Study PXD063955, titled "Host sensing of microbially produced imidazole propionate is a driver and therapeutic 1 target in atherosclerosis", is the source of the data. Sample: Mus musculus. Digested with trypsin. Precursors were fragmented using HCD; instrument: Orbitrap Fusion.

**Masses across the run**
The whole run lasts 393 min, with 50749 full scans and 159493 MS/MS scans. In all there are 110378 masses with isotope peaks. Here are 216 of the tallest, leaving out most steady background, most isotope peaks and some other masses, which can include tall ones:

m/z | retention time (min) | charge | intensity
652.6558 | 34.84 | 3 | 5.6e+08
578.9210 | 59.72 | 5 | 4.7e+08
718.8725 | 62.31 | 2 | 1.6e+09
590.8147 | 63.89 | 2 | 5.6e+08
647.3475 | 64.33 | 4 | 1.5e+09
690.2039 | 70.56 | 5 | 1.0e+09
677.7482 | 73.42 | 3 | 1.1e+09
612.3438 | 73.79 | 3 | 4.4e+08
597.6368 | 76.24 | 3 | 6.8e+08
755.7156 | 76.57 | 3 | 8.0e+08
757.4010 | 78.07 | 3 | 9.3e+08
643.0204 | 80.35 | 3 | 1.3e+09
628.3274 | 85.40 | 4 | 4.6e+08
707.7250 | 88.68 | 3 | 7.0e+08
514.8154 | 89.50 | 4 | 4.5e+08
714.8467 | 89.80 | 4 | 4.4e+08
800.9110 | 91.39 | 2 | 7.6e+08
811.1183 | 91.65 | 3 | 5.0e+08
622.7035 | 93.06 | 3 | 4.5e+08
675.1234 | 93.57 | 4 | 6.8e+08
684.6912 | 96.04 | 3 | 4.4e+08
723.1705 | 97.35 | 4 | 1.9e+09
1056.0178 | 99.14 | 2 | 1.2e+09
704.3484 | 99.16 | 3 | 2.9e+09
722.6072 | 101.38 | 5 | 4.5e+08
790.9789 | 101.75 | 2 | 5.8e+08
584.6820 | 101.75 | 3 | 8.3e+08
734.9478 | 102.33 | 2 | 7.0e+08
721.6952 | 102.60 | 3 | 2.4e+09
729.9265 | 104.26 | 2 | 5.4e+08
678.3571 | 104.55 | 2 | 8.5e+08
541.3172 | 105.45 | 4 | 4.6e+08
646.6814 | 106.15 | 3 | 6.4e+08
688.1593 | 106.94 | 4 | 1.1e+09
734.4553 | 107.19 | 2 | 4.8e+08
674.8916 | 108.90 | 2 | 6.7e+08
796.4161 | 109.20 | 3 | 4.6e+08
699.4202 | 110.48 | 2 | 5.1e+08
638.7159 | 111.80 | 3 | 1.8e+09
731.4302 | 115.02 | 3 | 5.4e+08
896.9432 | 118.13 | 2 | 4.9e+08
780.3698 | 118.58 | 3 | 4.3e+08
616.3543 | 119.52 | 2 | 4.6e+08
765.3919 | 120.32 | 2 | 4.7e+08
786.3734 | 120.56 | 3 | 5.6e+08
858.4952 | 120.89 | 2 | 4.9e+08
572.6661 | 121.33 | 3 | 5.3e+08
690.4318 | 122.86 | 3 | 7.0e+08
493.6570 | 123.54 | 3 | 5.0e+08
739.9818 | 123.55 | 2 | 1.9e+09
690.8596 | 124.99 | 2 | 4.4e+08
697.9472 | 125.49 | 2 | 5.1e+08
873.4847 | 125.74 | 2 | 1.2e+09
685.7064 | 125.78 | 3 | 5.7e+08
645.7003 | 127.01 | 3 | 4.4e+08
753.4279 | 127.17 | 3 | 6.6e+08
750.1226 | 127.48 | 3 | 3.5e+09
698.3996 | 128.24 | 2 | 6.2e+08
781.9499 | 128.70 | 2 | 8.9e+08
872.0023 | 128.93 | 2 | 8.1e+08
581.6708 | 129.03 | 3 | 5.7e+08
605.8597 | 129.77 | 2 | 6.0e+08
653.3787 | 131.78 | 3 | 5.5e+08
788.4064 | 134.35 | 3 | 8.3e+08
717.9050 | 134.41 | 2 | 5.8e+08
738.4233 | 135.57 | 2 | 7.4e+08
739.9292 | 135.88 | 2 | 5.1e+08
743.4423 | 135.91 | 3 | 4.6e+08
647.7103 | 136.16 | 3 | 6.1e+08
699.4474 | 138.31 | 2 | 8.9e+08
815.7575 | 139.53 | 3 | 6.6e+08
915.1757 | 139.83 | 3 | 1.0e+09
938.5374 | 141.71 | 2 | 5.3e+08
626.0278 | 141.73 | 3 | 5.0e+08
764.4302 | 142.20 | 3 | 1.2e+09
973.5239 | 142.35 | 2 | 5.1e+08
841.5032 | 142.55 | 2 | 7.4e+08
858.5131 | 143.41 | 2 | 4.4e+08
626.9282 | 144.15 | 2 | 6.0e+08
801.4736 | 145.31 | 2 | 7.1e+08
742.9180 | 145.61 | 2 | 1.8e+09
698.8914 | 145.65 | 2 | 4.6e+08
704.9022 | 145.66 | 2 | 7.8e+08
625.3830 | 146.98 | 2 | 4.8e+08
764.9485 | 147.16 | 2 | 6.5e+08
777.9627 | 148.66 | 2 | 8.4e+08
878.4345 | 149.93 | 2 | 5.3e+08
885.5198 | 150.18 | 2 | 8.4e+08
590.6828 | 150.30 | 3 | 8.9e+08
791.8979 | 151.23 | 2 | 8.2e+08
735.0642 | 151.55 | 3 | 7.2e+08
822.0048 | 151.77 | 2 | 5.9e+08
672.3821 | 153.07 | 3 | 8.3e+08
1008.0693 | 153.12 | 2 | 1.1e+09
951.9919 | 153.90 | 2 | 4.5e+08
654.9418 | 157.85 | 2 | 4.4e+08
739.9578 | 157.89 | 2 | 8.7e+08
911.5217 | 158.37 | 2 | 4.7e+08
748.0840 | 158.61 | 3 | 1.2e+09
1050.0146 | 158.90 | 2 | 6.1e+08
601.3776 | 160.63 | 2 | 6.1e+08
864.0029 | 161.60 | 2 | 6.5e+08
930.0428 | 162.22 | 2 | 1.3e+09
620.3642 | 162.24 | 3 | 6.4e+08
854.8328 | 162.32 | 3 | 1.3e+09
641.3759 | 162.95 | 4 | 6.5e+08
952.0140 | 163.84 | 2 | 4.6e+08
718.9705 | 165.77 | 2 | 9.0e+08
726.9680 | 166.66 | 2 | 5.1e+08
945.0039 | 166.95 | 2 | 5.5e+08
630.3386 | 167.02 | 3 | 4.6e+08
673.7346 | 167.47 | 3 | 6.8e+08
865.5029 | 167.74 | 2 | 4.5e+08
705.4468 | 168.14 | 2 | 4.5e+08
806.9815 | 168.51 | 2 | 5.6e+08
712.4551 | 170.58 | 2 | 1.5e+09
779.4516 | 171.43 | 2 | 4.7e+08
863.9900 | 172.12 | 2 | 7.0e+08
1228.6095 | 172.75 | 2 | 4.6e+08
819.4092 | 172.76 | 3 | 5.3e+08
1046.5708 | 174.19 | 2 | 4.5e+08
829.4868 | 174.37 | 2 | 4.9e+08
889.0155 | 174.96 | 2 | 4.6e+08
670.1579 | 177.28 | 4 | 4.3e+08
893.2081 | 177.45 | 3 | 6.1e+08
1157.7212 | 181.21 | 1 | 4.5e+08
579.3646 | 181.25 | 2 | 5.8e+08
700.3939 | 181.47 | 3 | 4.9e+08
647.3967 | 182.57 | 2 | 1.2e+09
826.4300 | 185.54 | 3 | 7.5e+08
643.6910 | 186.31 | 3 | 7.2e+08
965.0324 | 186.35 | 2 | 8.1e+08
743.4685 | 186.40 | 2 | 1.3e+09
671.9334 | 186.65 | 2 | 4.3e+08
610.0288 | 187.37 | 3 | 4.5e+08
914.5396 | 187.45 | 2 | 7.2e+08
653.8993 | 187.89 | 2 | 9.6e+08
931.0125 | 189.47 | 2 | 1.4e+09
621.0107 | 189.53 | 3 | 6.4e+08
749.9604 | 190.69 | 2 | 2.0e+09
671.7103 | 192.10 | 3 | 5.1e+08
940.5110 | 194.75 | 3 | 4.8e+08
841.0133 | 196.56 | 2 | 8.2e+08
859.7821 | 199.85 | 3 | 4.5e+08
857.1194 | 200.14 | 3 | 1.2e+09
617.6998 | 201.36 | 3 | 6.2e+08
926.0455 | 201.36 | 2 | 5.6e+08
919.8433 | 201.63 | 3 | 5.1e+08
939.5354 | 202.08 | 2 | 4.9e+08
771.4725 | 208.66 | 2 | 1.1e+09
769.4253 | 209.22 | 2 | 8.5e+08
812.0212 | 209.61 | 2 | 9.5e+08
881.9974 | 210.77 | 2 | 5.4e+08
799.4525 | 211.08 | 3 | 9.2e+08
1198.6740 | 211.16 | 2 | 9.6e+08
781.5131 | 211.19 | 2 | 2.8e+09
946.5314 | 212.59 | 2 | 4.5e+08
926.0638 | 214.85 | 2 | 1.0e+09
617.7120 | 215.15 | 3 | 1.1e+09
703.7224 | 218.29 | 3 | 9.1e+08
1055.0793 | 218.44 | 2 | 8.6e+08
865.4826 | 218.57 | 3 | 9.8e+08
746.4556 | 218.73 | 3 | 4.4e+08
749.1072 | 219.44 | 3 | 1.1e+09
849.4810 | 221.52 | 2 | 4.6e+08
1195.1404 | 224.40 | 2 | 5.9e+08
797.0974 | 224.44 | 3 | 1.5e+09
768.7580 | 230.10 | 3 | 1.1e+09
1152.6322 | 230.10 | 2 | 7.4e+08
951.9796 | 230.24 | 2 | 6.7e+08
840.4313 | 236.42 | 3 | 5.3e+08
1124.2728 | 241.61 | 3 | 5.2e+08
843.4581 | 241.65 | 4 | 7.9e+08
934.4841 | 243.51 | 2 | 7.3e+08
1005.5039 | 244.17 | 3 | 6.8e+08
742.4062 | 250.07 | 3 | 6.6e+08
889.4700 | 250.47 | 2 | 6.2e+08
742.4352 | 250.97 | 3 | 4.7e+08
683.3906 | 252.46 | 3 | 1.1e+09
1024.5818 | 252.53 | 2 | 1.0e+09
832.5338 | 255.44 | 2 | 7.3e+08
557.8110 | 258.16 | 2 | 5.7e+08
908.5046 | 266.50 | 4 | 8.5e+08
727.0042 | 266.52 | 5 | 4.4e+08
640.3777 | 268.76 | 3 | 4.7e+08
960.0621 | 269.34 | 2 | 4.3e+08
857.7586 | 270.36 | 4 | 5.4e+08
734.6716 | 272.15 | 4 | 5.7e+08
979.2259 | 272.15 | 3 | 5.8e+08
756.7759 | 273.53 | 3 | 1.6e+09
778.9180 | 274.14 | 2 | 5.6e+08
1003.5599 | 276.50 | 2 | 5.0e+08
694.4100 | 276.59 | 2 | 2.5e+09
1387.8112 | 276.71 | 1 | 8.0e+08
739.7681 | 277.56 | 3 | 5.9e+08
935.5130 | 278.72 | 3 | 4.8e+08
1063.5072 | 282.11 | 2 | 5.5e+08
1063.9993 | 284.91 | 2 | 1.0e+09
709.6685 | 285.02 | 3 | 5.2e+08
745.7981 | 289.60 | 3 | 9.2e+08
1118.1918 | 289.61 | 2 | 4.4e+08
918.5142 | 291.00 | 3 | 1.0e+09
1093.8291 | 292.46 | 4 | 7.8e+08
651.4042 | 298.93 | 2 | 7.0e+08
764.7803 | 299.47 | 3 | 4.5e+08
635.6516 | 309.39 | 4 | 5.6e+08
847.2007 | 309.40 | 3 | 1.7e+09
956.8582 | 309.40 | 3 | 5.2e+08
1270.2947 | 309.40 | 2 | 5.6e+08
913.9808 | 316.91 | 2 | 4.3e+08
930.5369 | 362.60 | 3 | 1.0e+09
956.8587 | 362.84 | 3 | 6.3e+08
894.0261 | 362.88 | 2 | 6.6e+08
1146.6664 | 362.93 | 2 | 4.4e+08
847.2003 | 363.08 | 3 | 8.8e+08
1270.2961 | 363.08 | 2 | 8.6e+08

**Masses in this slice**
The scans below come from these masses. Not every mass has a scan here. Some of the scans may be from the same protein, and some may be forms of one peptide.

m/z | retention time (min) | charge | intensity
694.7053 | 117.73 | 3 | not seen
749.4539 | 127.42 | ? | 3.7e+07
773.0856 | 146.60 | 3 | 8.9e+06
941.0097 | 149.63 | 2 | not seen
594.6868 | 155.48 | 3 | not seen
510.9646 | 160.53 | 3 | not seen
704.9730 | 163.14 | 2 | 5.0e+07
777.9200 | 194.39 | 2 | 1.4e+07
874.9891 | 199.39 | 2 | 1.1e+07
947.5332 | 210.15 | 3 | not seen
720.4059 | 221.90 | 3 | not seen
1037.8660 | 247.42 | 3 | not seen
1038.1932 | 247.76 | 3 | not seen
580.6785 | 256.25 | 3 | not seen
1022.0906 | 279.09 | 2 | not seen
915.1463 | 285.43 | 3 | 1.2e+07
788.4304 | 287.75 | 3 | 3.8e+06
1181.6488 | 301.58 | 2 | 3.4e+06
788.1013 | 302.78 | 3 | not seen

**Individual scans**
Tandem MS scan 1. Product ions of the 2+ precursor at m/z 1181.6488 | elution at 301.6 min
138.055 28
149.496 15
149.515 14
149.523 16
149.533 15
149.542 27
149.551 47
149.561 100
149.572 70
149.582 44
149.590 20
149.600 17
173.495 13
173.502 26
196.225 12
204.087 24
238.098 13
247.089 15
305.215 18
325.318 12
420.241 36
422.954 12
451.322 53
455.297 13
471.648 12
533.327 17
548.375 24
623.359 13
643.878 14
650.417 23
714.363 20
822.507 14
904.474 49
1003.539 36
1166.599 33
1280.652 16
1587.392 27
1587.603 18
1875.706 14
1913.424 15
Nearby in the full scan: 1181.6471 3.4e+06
Candidate peptides:
1. (+304.21)-DINQEVYNFLATAGAK(+304.21) (prob. 99%)
Interpreted peaks: 451.322 y1; 650.417 y4; 822.507 y6; 420.241 b1; 533.327 b2; 904.474 b5; 1003.539 b6; 1166.599 b7; 1280.652 b8; 305.215 whole tag

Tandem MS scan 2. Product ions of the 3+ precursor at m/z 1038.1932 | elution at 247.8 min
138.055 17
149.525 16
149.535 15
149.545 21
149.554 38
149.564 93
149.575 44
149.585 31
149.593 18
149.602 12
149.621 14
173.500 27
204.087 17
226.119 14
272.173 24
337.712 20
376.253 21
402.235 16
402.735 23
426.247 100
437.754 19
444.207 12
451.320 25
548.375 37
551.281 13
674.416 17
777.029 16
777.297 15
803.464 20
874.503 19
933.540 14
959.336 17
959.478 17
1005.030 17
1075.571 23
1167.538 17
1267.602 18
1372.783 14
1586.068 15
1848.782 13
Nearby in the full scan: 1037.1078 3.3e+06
Candidate peptides:
1. (+304.21)-LQQEAGSGILAPAGMGLEEDGLQDPGPR selected as M+2 (prob. 55%)
2. (+304.21)-LQQEAGSGILAPAGMGLEEDGLQ(+0.98)DPGPR selected as M+1 (prob. 35%)
The 1 Da shift has two readings: isotope or deamidation.
Interpreted peaks for the leading candidate: 272.173 y2; 426.247 y4; 674.416 b3; 803.464 b4; 874.503 b5; 1075.571 b8; 1372.783 b11; 226.119 internal PAG

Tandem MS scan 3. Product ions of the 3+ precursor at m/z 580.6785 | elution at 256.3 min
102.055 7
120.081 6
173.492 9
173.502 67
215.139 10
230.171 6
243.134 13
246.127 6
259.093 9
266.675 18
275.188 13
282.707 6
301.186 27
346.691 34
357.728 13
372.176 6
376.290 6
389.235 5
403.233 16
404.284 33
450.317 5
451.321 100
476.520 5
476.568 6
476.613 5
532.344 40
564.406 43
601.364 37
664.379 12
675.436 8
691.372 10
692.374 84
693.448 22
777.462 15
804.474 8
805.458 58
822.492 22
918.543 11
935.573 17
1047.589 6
Candidate peptides:
1. (+304.21)-VQC(+57.02)ILEELK(+304.21) (prob. 99%)
Interpreted peaks: 451.321 y1; 564.406 y2; 282.707 y2^2; 693.448 y3; 822.492 y4; 935.573 y5; 404.284 b1; 532.344 b2; 692.374 b3; 805.458 b4; 918.543 b5; 1047.589 b6; 675.436 y3-18; 804.474 y4-18; 403.233 y4-17^2; 376.290 a1; 664.379 a3; 777.462 a4; 215.139 internal LE-28; 243.134 internal LE; 259.093 internal EE; 372.176 internal LEE; 102.055 E immonium

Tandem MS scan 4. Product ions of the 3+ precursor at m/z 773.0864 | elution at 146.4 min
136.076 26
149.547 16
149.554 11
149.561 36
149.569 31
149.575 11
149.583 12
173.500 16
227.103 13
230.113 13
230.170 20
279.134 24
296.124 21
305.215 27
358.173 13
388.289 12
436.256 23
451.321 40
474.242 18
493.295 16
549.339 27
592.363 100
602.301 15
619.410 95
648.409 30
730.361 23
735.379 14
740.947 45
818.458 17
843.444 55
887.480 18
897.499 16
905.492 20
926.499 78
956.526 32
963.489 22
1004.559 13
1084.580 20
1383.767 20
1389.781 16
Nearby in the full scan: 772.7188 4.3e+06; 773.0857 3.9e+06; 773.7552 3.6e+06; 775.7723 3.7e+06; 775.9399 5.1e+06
Candidate peptides:
1. (+304.21)-STVPESVTQQILQQNQGR (prob. 99%)
Interpreted peaks: 474.242 y4; 602.301 y5; 730.361 y6; 843.444 y7; 956.526 y8; 1084.580 y9; 493.295 b2; 592.363 b3; 818.458 b5; 905.492 b6; 1004.559 b7; 887.480 b6-18; 358.173 internal TQQ; 305.215 whole tag
Probable second peptide in the scan: (+304.21)-MLVYDPAK(+304.21) (2+), giving 451.321 y1; 549.339 b2; 619.410 y3; 648.409 b3; 897.499 y5; 926.499 b5

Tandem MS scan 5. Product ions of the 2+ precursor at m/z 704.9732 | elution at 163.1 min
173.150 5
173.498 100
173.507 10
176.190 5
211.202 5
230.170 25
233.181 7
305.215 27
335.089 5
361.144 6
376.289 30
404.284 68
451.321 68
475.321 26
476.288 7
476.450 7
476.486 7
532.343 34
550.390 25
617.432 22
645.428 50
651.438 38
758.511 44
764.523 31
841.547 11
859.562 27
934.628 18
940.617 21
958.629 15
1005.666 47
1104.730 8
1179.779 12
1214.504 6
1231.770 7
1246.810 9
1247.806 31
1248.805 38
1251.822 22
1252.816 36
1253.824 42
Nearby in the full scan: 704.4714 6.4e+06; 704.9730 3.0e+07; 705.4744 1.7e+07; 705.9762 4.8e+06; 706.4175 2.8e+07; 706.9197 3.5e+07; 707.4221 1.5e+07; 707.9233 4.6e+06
Candidate peptides:
1. (+304.21)-VAGILTVK(+304.21) (prob. 99%)
Interpreted peaks: 451.321 y1; 550.390 y2; 651.438 y3; 764.523 y4; 934.628 y6; 1005.666 y7; 404.284 b1; 475.321 b2; 532.343 b3; 645.428 b4; 758.511 b5; 859.562 b6; 958.629 b7; 841.547 b6-18; 940.617 b7-18; 376.289 a1; 617.432 a4; 305.215 whole tag

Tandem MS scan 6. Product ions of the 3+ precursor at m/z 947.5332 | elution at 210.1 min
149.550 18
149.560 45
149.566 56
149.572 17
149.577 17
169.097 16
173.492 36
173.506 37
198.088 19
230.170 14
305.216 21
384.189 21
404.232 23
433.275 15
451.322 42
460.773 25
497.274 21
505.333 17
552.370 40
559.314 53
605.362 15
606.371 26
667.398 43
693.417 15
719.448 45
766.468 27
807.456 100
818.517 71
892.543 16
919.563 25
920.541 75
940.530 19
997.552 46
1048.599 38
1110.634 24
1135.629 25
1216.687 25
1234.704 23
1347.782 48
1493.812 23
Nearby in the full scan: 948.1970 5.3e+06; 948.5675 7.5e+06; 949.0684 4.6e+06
Candidate peptides:
1. (+304.21)-TVTSGGIQSVLPASQLGSSVDTK(+304.21) (prob. 99%)
Interpreted peaks: 451.322 y1; 552.370 y2; 667.398 y3; 766.468 y4; 940.530 y6; 997.552 y7; 1110.634 y8; 1493.812 y12; 505.333 b2; 693.417 b4; 807.456 b6; 920.541 b7; 1048.599 b8; 1135.629 b9; 1234.704 b10; 1347.782 b11; 1216.687 b10-18; 892.543 a7; 169.097 internal PA; 384.189 internal PASQ; 497.274 internal PASQL; 305.216 whole tag

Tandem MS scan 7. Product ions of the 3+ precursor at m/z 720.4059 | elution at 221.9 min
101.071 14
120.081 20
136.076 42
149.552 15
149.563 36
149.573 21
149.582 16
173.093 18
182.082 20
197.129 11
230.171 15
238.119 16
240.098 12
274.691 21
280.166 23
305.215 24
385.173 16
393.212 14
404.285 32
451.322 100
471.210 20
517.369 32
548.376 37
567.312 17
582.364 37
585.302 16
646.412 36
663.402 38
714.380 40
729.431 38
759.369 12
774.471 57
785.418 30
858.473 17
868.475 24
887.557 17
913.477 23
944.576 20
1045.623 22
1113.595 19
Candidate peptides:
1. (+304.21)-DFFAQQQLLTPDK(+304.21) (prob. 90%)
Interpreted peaks: 451.322 y1; 663.402 y3; 567.312 b2; 714.380 b3; 785.418 b4; 913.477 b5; 101.071 Q immonium; 120.081 F immonium; 305.215 whole tag
Probable second peptide in the scan: (+304.21)-VIEQLGTPSAEFMK(+304.21) (3+), giving 517.369 b2; 582.364 y2; 646.412 b3; 729.431 y3; 774.471 b4; 858.473 y4; 887.557 b5; 944.576 b6; 1045.623 b7; 1113.595 y7

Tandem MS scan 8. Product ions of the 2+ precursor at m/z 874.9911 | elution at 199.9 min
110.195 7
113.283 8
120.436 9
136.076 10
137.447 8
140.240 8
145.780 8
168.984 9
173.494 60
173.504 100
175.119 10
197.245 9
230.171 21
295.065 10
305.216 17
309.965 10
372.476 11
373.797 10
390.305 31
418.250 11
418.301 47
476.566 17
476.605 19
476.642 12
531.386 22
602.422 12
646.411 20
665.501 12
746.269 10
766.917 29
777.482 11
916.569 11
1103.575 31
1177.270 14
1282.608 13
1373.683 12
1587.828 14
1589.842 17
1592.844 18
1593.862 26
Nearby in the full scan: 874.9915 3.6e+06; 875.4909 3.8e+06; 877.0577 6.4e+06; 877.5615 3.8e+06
Candidate peptides:
1. (+304.21)-LIDAAGTLGTDELR (prob. 90%)
Interpreted peaks: 175.119 y1; 1103.575 y11; 418.301 b1; 531.386 b2; 646.411 b3; 390.305 a1; 305.216 whole tag

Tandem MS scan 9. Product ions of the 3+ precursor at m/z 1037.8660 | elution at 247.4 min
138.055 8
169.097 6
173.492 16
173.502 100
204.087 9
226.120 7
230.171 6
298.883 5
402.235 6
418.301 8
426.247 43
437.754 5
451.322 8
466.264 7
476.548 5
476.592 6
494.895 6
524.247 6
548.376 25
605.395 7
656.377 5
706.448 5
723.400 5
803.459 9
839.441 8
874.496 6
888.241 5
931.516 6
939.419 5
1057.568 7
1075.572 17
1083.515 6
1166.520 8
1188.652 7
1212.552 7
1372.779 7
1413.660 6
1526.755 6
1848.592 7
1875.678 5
Candidate peptides:
1. (+304.21)-LQQEAGSGILAPAGMGLEEDGLQDPGPR selected as M+1 (prob. 90%)
Interpreted peaks: 426.247 y4; 839.441 y8; 1083.515 y10; 1212.552 y11; 418.301 b1; 803.459 b4; 874.496 b5; 931.516 b6; 1075.572 b8; 1188.652 b9; 1372.779 b11; 524.247 y5-17; 1057.568 b8-18; 226.120 internal PAG

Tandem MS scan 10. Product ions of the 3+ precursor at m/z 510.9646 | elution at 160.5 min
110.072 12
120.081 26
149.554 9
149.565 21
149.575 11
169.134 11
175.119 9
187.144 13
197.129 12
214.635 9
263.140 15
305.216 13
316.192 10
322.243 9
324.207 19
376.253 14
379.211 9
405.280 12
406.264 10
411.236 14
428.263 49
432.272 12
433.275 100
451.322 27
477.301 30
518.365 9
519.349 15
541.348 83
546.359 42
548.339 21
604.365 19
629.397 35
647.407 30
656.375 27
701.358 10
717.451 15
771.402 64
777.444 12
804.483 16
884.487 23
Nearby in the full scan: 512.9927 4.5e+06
Candidate peptides:
1. (+304.21)-GLELLAASEAPR (prob. 90%)
Interpreted peaks: 175.119 y1; 701.358 y7; 604.365 b3; 717.451 b4; 305.216 whole tag

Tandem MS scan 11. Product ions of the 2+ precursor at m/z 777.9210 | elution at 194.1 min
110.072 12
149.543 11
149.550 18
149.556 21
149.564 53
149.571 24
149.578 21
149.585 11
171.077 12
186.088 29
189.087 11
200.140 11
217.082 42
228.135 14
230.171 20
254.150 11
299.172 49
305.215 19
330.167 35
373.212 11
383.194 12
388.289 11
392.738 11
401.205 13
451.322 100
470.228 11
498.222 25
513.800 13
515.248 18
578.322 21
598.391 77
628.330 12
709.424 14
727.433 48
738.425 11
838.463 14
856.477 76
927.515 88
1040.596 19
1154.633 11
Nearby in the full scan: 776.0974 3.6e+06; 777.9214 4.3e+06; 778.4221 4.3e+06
Candidate peptides:
1. TDIANLAEEFK(+304.21) (prob. 99%)
Interpreted peaks: 451.322 y1; 598.391 y2; 727.433 y3; 856.477 y4; 927.515 y5; 1040.596 y6; 1154.633 y7; 217.082 b2; 330.167 b3; 401.205 b4; 515.248 b5; 628.330 b6; 709.424 y3-18; 838.463 y4-18; 383.194 b4-18; 498.222 b5-17; 189.087 a2; 373.212 a4; 186.088 internal AN; 200.140 internal NL-28; 228.135 internal NL; 299.172 internal IAN; 305.215 whole tag

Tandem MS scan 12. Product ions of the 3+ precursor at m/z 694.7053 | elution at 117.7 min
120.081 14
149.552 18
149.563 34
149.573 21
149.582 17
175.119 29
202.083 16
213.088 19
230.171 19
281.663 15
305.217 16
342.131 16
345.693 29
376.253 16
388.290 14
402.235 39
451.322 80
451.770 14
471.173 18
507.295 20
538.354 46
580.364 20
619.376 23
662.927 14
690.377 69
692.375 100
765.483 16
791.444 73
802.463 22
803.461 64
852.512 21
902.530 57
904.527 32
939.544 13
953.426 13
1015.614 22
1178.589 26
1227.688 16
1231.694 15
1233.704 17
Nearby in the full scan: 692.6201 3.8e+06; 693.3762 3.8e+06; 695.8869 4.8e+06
Candidate peptides:
1. (+304.21)-AMGQVLPDEEQEK(+304.21) (prob. 99%)
Interpreted peaks: 451.322 y1; 580.364 y2; 1178.589 y7; 376.253 b1; 507.295 b2; 692.375 b4; 791.444 b5; 904.527 b6; 342.131 internal PDE; 471.173 internal PDEE; 305.217 whole tag
Probable second peptide in the scan: (+304.21)-EQQIVIQSSGGLSK(+304.21) (3+), giving 538.354 y2; 690.377 b3; 765.483 y5; 803.461 b4; 852.512 y6; 902.530 b5; 939.544 y7; 1015.614 b6

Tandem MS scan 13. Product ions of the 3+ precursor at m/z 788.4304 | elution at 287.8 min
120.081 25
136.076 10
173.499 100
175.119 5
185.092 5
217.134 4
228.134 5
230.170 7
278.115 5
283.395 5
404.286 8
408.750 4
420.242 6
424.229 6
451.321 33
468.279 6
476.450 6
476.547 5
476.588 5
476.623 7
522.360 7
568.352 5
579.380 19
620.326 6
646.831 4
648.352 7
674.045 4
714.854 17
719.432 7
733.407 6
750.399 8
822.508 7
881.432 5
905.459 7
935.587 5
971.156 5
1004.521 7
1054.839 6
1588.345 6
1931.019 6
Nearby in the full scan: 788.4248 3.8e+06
Relative to scan 1, this peptide measures about 0.99 Da heavier. Shared peaks include scan 1's b1, y1 and y6. Moved by the same mass: scan 1's b5 to 905.459, b6 to 1004.521.
Candidate peptides:
1. (+304.21)-DIN(+0.98)QEVYNFLATAGAK(+304.21) (prob. 95%)
Interpreted peaks: 451.321 y1; 522.360 y2; 579.380 y3; 822.508 y6; 935.587 y7; 420.242 b1; 648.352 b3; 905.459 b5; 1004.521 b6; 120.081 F immonium; 136.076 Y immonium

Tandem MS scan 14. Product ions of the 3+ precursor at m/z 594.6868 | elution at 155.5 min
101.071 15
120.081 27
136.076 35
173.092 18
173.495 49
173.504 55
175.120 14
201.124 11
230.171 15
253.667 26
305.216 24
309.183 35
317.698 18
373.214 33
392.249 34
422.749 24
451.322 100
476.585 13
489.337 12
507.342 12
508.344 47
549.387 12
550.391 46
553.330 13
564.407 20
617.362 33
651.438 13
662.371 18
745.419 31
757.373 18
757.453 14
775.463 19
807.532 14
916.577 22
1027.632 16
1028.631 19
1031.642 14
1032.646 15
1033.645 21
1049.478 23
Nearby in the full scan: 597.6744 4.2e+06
Candidate peptides:
1. (+304.21)-SPQQVMGSLVK(+304.21) (prob. 99%)
Interpreted peaks: 451.322 y1; 550.391 y2; 807.532 y5; 392.249 b1; 617.362 b3; 745.419 b4; 101.071 Q immonium; 305.216 whole tag

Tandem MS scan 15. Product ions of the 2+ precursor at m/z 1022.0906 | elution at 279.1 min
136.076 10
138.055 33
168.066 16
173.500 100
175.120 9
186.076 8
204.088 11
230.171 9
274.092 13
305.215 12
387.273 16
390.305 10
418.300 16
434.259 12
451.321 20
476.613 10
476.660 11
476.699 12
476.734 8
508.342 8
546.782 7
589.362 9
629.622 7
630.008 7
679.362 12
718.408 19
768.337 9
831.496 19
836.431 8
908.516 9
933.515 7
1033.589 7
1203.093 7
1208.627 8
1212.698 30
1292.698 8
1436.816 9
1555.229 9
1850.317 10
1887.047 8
Candidate peptides:
1. (+304.21)-LGNELPLAVASTADLVR (prob. 90%)
Interpreted peaks: 175.120 y1; 387.273 y3; 1212.698 y12; 418.300 b1; 589.362 b3; 718.408 b4; 831.496 b5; 1436.816 y14-18; 390.305 a1; 305.215 whole tag

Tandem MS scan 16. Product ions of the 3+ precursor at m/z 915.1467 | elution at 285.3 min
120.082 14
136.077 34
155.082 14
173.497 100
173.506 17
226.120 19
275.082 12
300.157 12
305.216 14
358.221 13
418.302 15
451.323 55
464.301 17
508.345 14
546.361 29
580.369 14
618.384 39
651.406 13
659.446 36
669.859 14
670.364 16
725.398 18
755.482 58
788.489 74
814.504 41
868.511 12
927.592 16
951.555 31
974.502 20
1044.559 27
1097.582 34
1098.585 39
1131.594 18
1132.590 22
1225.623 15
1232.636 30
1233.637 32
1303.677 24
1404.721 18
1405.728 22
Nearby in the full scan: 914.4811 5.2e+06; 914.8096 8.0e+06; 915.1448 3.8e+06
Candidate peptides:
1. (+304.21)-EALPVLASAC(+57.02)PGWIC(+57.02)YAEK(+304.21) (prob. 90%)
Interpreted peaks: 451.323 y1; 580.369 y2; 651.406 y3; 974.502 y5; 618.384 b3; 814.504 b5; 927.592 b6; 136.077 Y immonium; 305.216 whole tag
Probable second peptide in the scan: (+304.21)-LQLEYC(+57.02)NLTATSC(+57.02)EPLASVLR (3+), giving 546.361 b2; 659.446 b3; 755.482 y7; 788.489 b4; 951.555 b5; 1044.559 y9; 1131.594 y10; 1232.636 y11; 1303.677 y12; 1404.721 y13

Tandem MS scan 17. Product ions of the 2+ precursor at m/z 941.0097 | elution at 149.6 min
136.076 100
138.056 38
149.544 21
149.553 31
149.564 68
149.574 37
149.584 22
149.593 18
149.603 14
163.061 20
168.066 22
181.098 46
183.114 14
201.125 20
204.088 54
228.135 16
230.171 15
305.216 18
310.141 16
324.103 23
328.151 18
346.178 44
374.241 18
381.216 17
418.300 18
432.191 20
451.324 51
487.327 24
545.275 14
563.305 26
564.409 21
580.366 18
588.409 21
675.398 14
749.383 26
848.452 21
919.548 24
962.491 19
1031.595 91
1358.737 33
Candidate peptides:
1. (+304.21)-EEWVNPELEK(+304.21) (prob. 90%)
Interpreted peaks: 451.324 y1; 580.366 y2; 919.548 y5; 563.305 b2; 749.383 b3; 848.452 b4; 962.491 b5; 305.216 whole tag

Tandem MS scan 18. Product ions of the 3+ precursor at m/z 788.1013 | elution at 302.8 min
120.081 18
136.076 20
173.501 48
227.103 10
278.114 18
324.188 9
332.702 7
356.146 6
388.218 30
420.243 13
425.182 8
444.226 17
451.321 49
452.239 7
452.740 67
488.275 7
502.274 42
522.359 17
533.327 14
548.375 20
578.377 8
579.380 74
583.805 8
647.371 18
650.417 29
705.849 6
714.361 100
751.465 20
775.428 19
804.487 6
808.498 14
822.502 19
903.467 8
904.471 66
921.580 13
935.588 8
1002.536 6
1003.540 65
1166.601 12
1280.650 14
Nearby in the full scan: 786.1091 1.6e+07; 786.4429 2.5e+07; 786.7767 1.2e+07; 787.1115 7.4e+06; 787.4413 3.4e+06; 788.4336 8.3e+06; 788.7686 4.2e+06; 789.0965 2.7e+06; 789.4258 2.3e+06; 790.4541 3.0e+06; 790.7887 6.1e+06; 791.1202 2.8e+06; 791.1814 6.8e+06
Same neutral mass as scan 1, at another charge. Recurring here: scan 1's b2, b5, b6, b7, b8, y1, y4 and y6.
Candidate peptides:
1. (+304.21)-DINQEVYNFLATAGAK(+304.21) (prob. 99%)
Interpreted peaks: 451.321 y1; 522.359 y2; 579.380 y3; 650.417 y4; 751.465 y5; 822.502 y6; 935.588 y7; 420.243 b1; 533.327 b2; 647.371 b3; 775.428 b4; 904.471 b5; 1003.540 b6; 1166.601 b7; 1280.650 b8; 804.487 y6-18; 278.114 internal YN; 425.182 internal YNF; 120.081 F immonium; 136.076 Y immonium

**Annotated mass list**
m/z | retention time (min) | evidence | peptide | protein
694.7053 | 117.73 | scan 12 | (+304.21)-AMGQVLPDEEQEK(+304.21) | Las1l
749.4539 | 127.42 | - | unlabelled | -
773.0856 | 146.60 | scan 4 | (+304.21)-STVPESVTQQILQQNQGR | Rps19bp1
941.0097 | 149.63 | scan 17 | (+304.21)-EEWVNPELEK(+304.21) | Rab11fip5
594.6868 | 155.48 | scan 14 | (+304.21)-SPQQVMGSLVK(+304.21) | Ciao3 (or a close relative)
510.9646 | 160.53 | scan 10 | (+304.21)-GLELLAASEAPR | Rps19bp1
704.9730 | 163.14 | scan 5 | (+304.21)-VAGILTVK(+304.21) | Aco2
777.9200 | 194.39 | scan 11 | TDIANLAEEFK(+304.21) | Aco2
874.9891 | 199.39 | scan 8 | (+304.21)-LIDAAGTLGTDELR | Las1l
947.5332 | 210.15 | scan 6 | (+304.21)-TVTSGGIQSVLPASQLGSSVDTK(+304.21) | Rab11fip5
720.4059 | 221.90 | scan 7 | (+304.21)-DFFAQQQLLTPDK(+304.21) | Ciao3
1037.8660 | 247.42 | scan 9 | (+304.21)-LQQEAGSGILAPAGMGLEEDGLQDPGPR selected as M+1 | Rab11fip5
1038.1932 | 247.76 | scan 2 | (+304.21)-LQQEAGSGILAPAGMGLEEDGLQDPGPR selected as M+2 (uncertain) | Rab11fip5
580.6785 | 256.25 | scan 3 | (+304.21)-VQC(+57.02)ILEELK(+304.21) | Las1l
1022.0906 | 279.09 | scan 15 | (+304.21)-LGNELPLAVASTADLVR | Las1l
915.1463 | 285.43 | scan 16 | (+304.21)-EALPVLASAC(+57.02)PGWIC(+57.02)YAEK(+304.21) | Ciao3
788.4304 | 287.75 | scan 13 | (+304.21)-DIN(+0.98)QEVYNFLATAGAK(+304.21) | Aco2
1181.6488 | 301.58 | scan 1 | (+304.21)-DINQEVYNFLATAGAK(+304.21) | Aco2
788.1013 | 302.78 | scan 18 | (+304.21)-DINQEVYNFLATAGAK(+304.21) | Aco2

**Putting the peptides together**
- Scans 1, 5, 11, 13 and 18: 3 peptides of Aconitate hydratase, mitochondrial (Aco2, Q99KI0). These scans cover residues 145-160, 251-258 and 313-323 of its 780 residues.
- Scans 2, 6, 9 and 17: 3 peptides of Rab11 family-interacting protein 5 (Rab11fip5, Q6ZQ33). These scans cover residues 681-708, 967-976 and 1261-1283 of its 1353 residues.
- Scans 3, 8, 12 and 15: 4 peptides of Ribosomal biogenesis protein LAS1L (Las1l, A2BE28). These scans cover residues 65-81, 84-97, 288-296 and 471-483 of its 776 residues.
- Scans 4 and 10: 2 peptides of Active regulator of SIRT1 (Rps19bp1, Q8C6B9). These scans cover residues 9-20 and 86-103 of its 143 residues.
- Scans 7, 14 and 16: 3 peptides of Cytosolic iron-sulfur assembly component 3 (Ciao3, Q7TMW6). These scans cover residues 181-199 and 214-237 of its 476 residues. 1 of the peptides could also come from a close relative.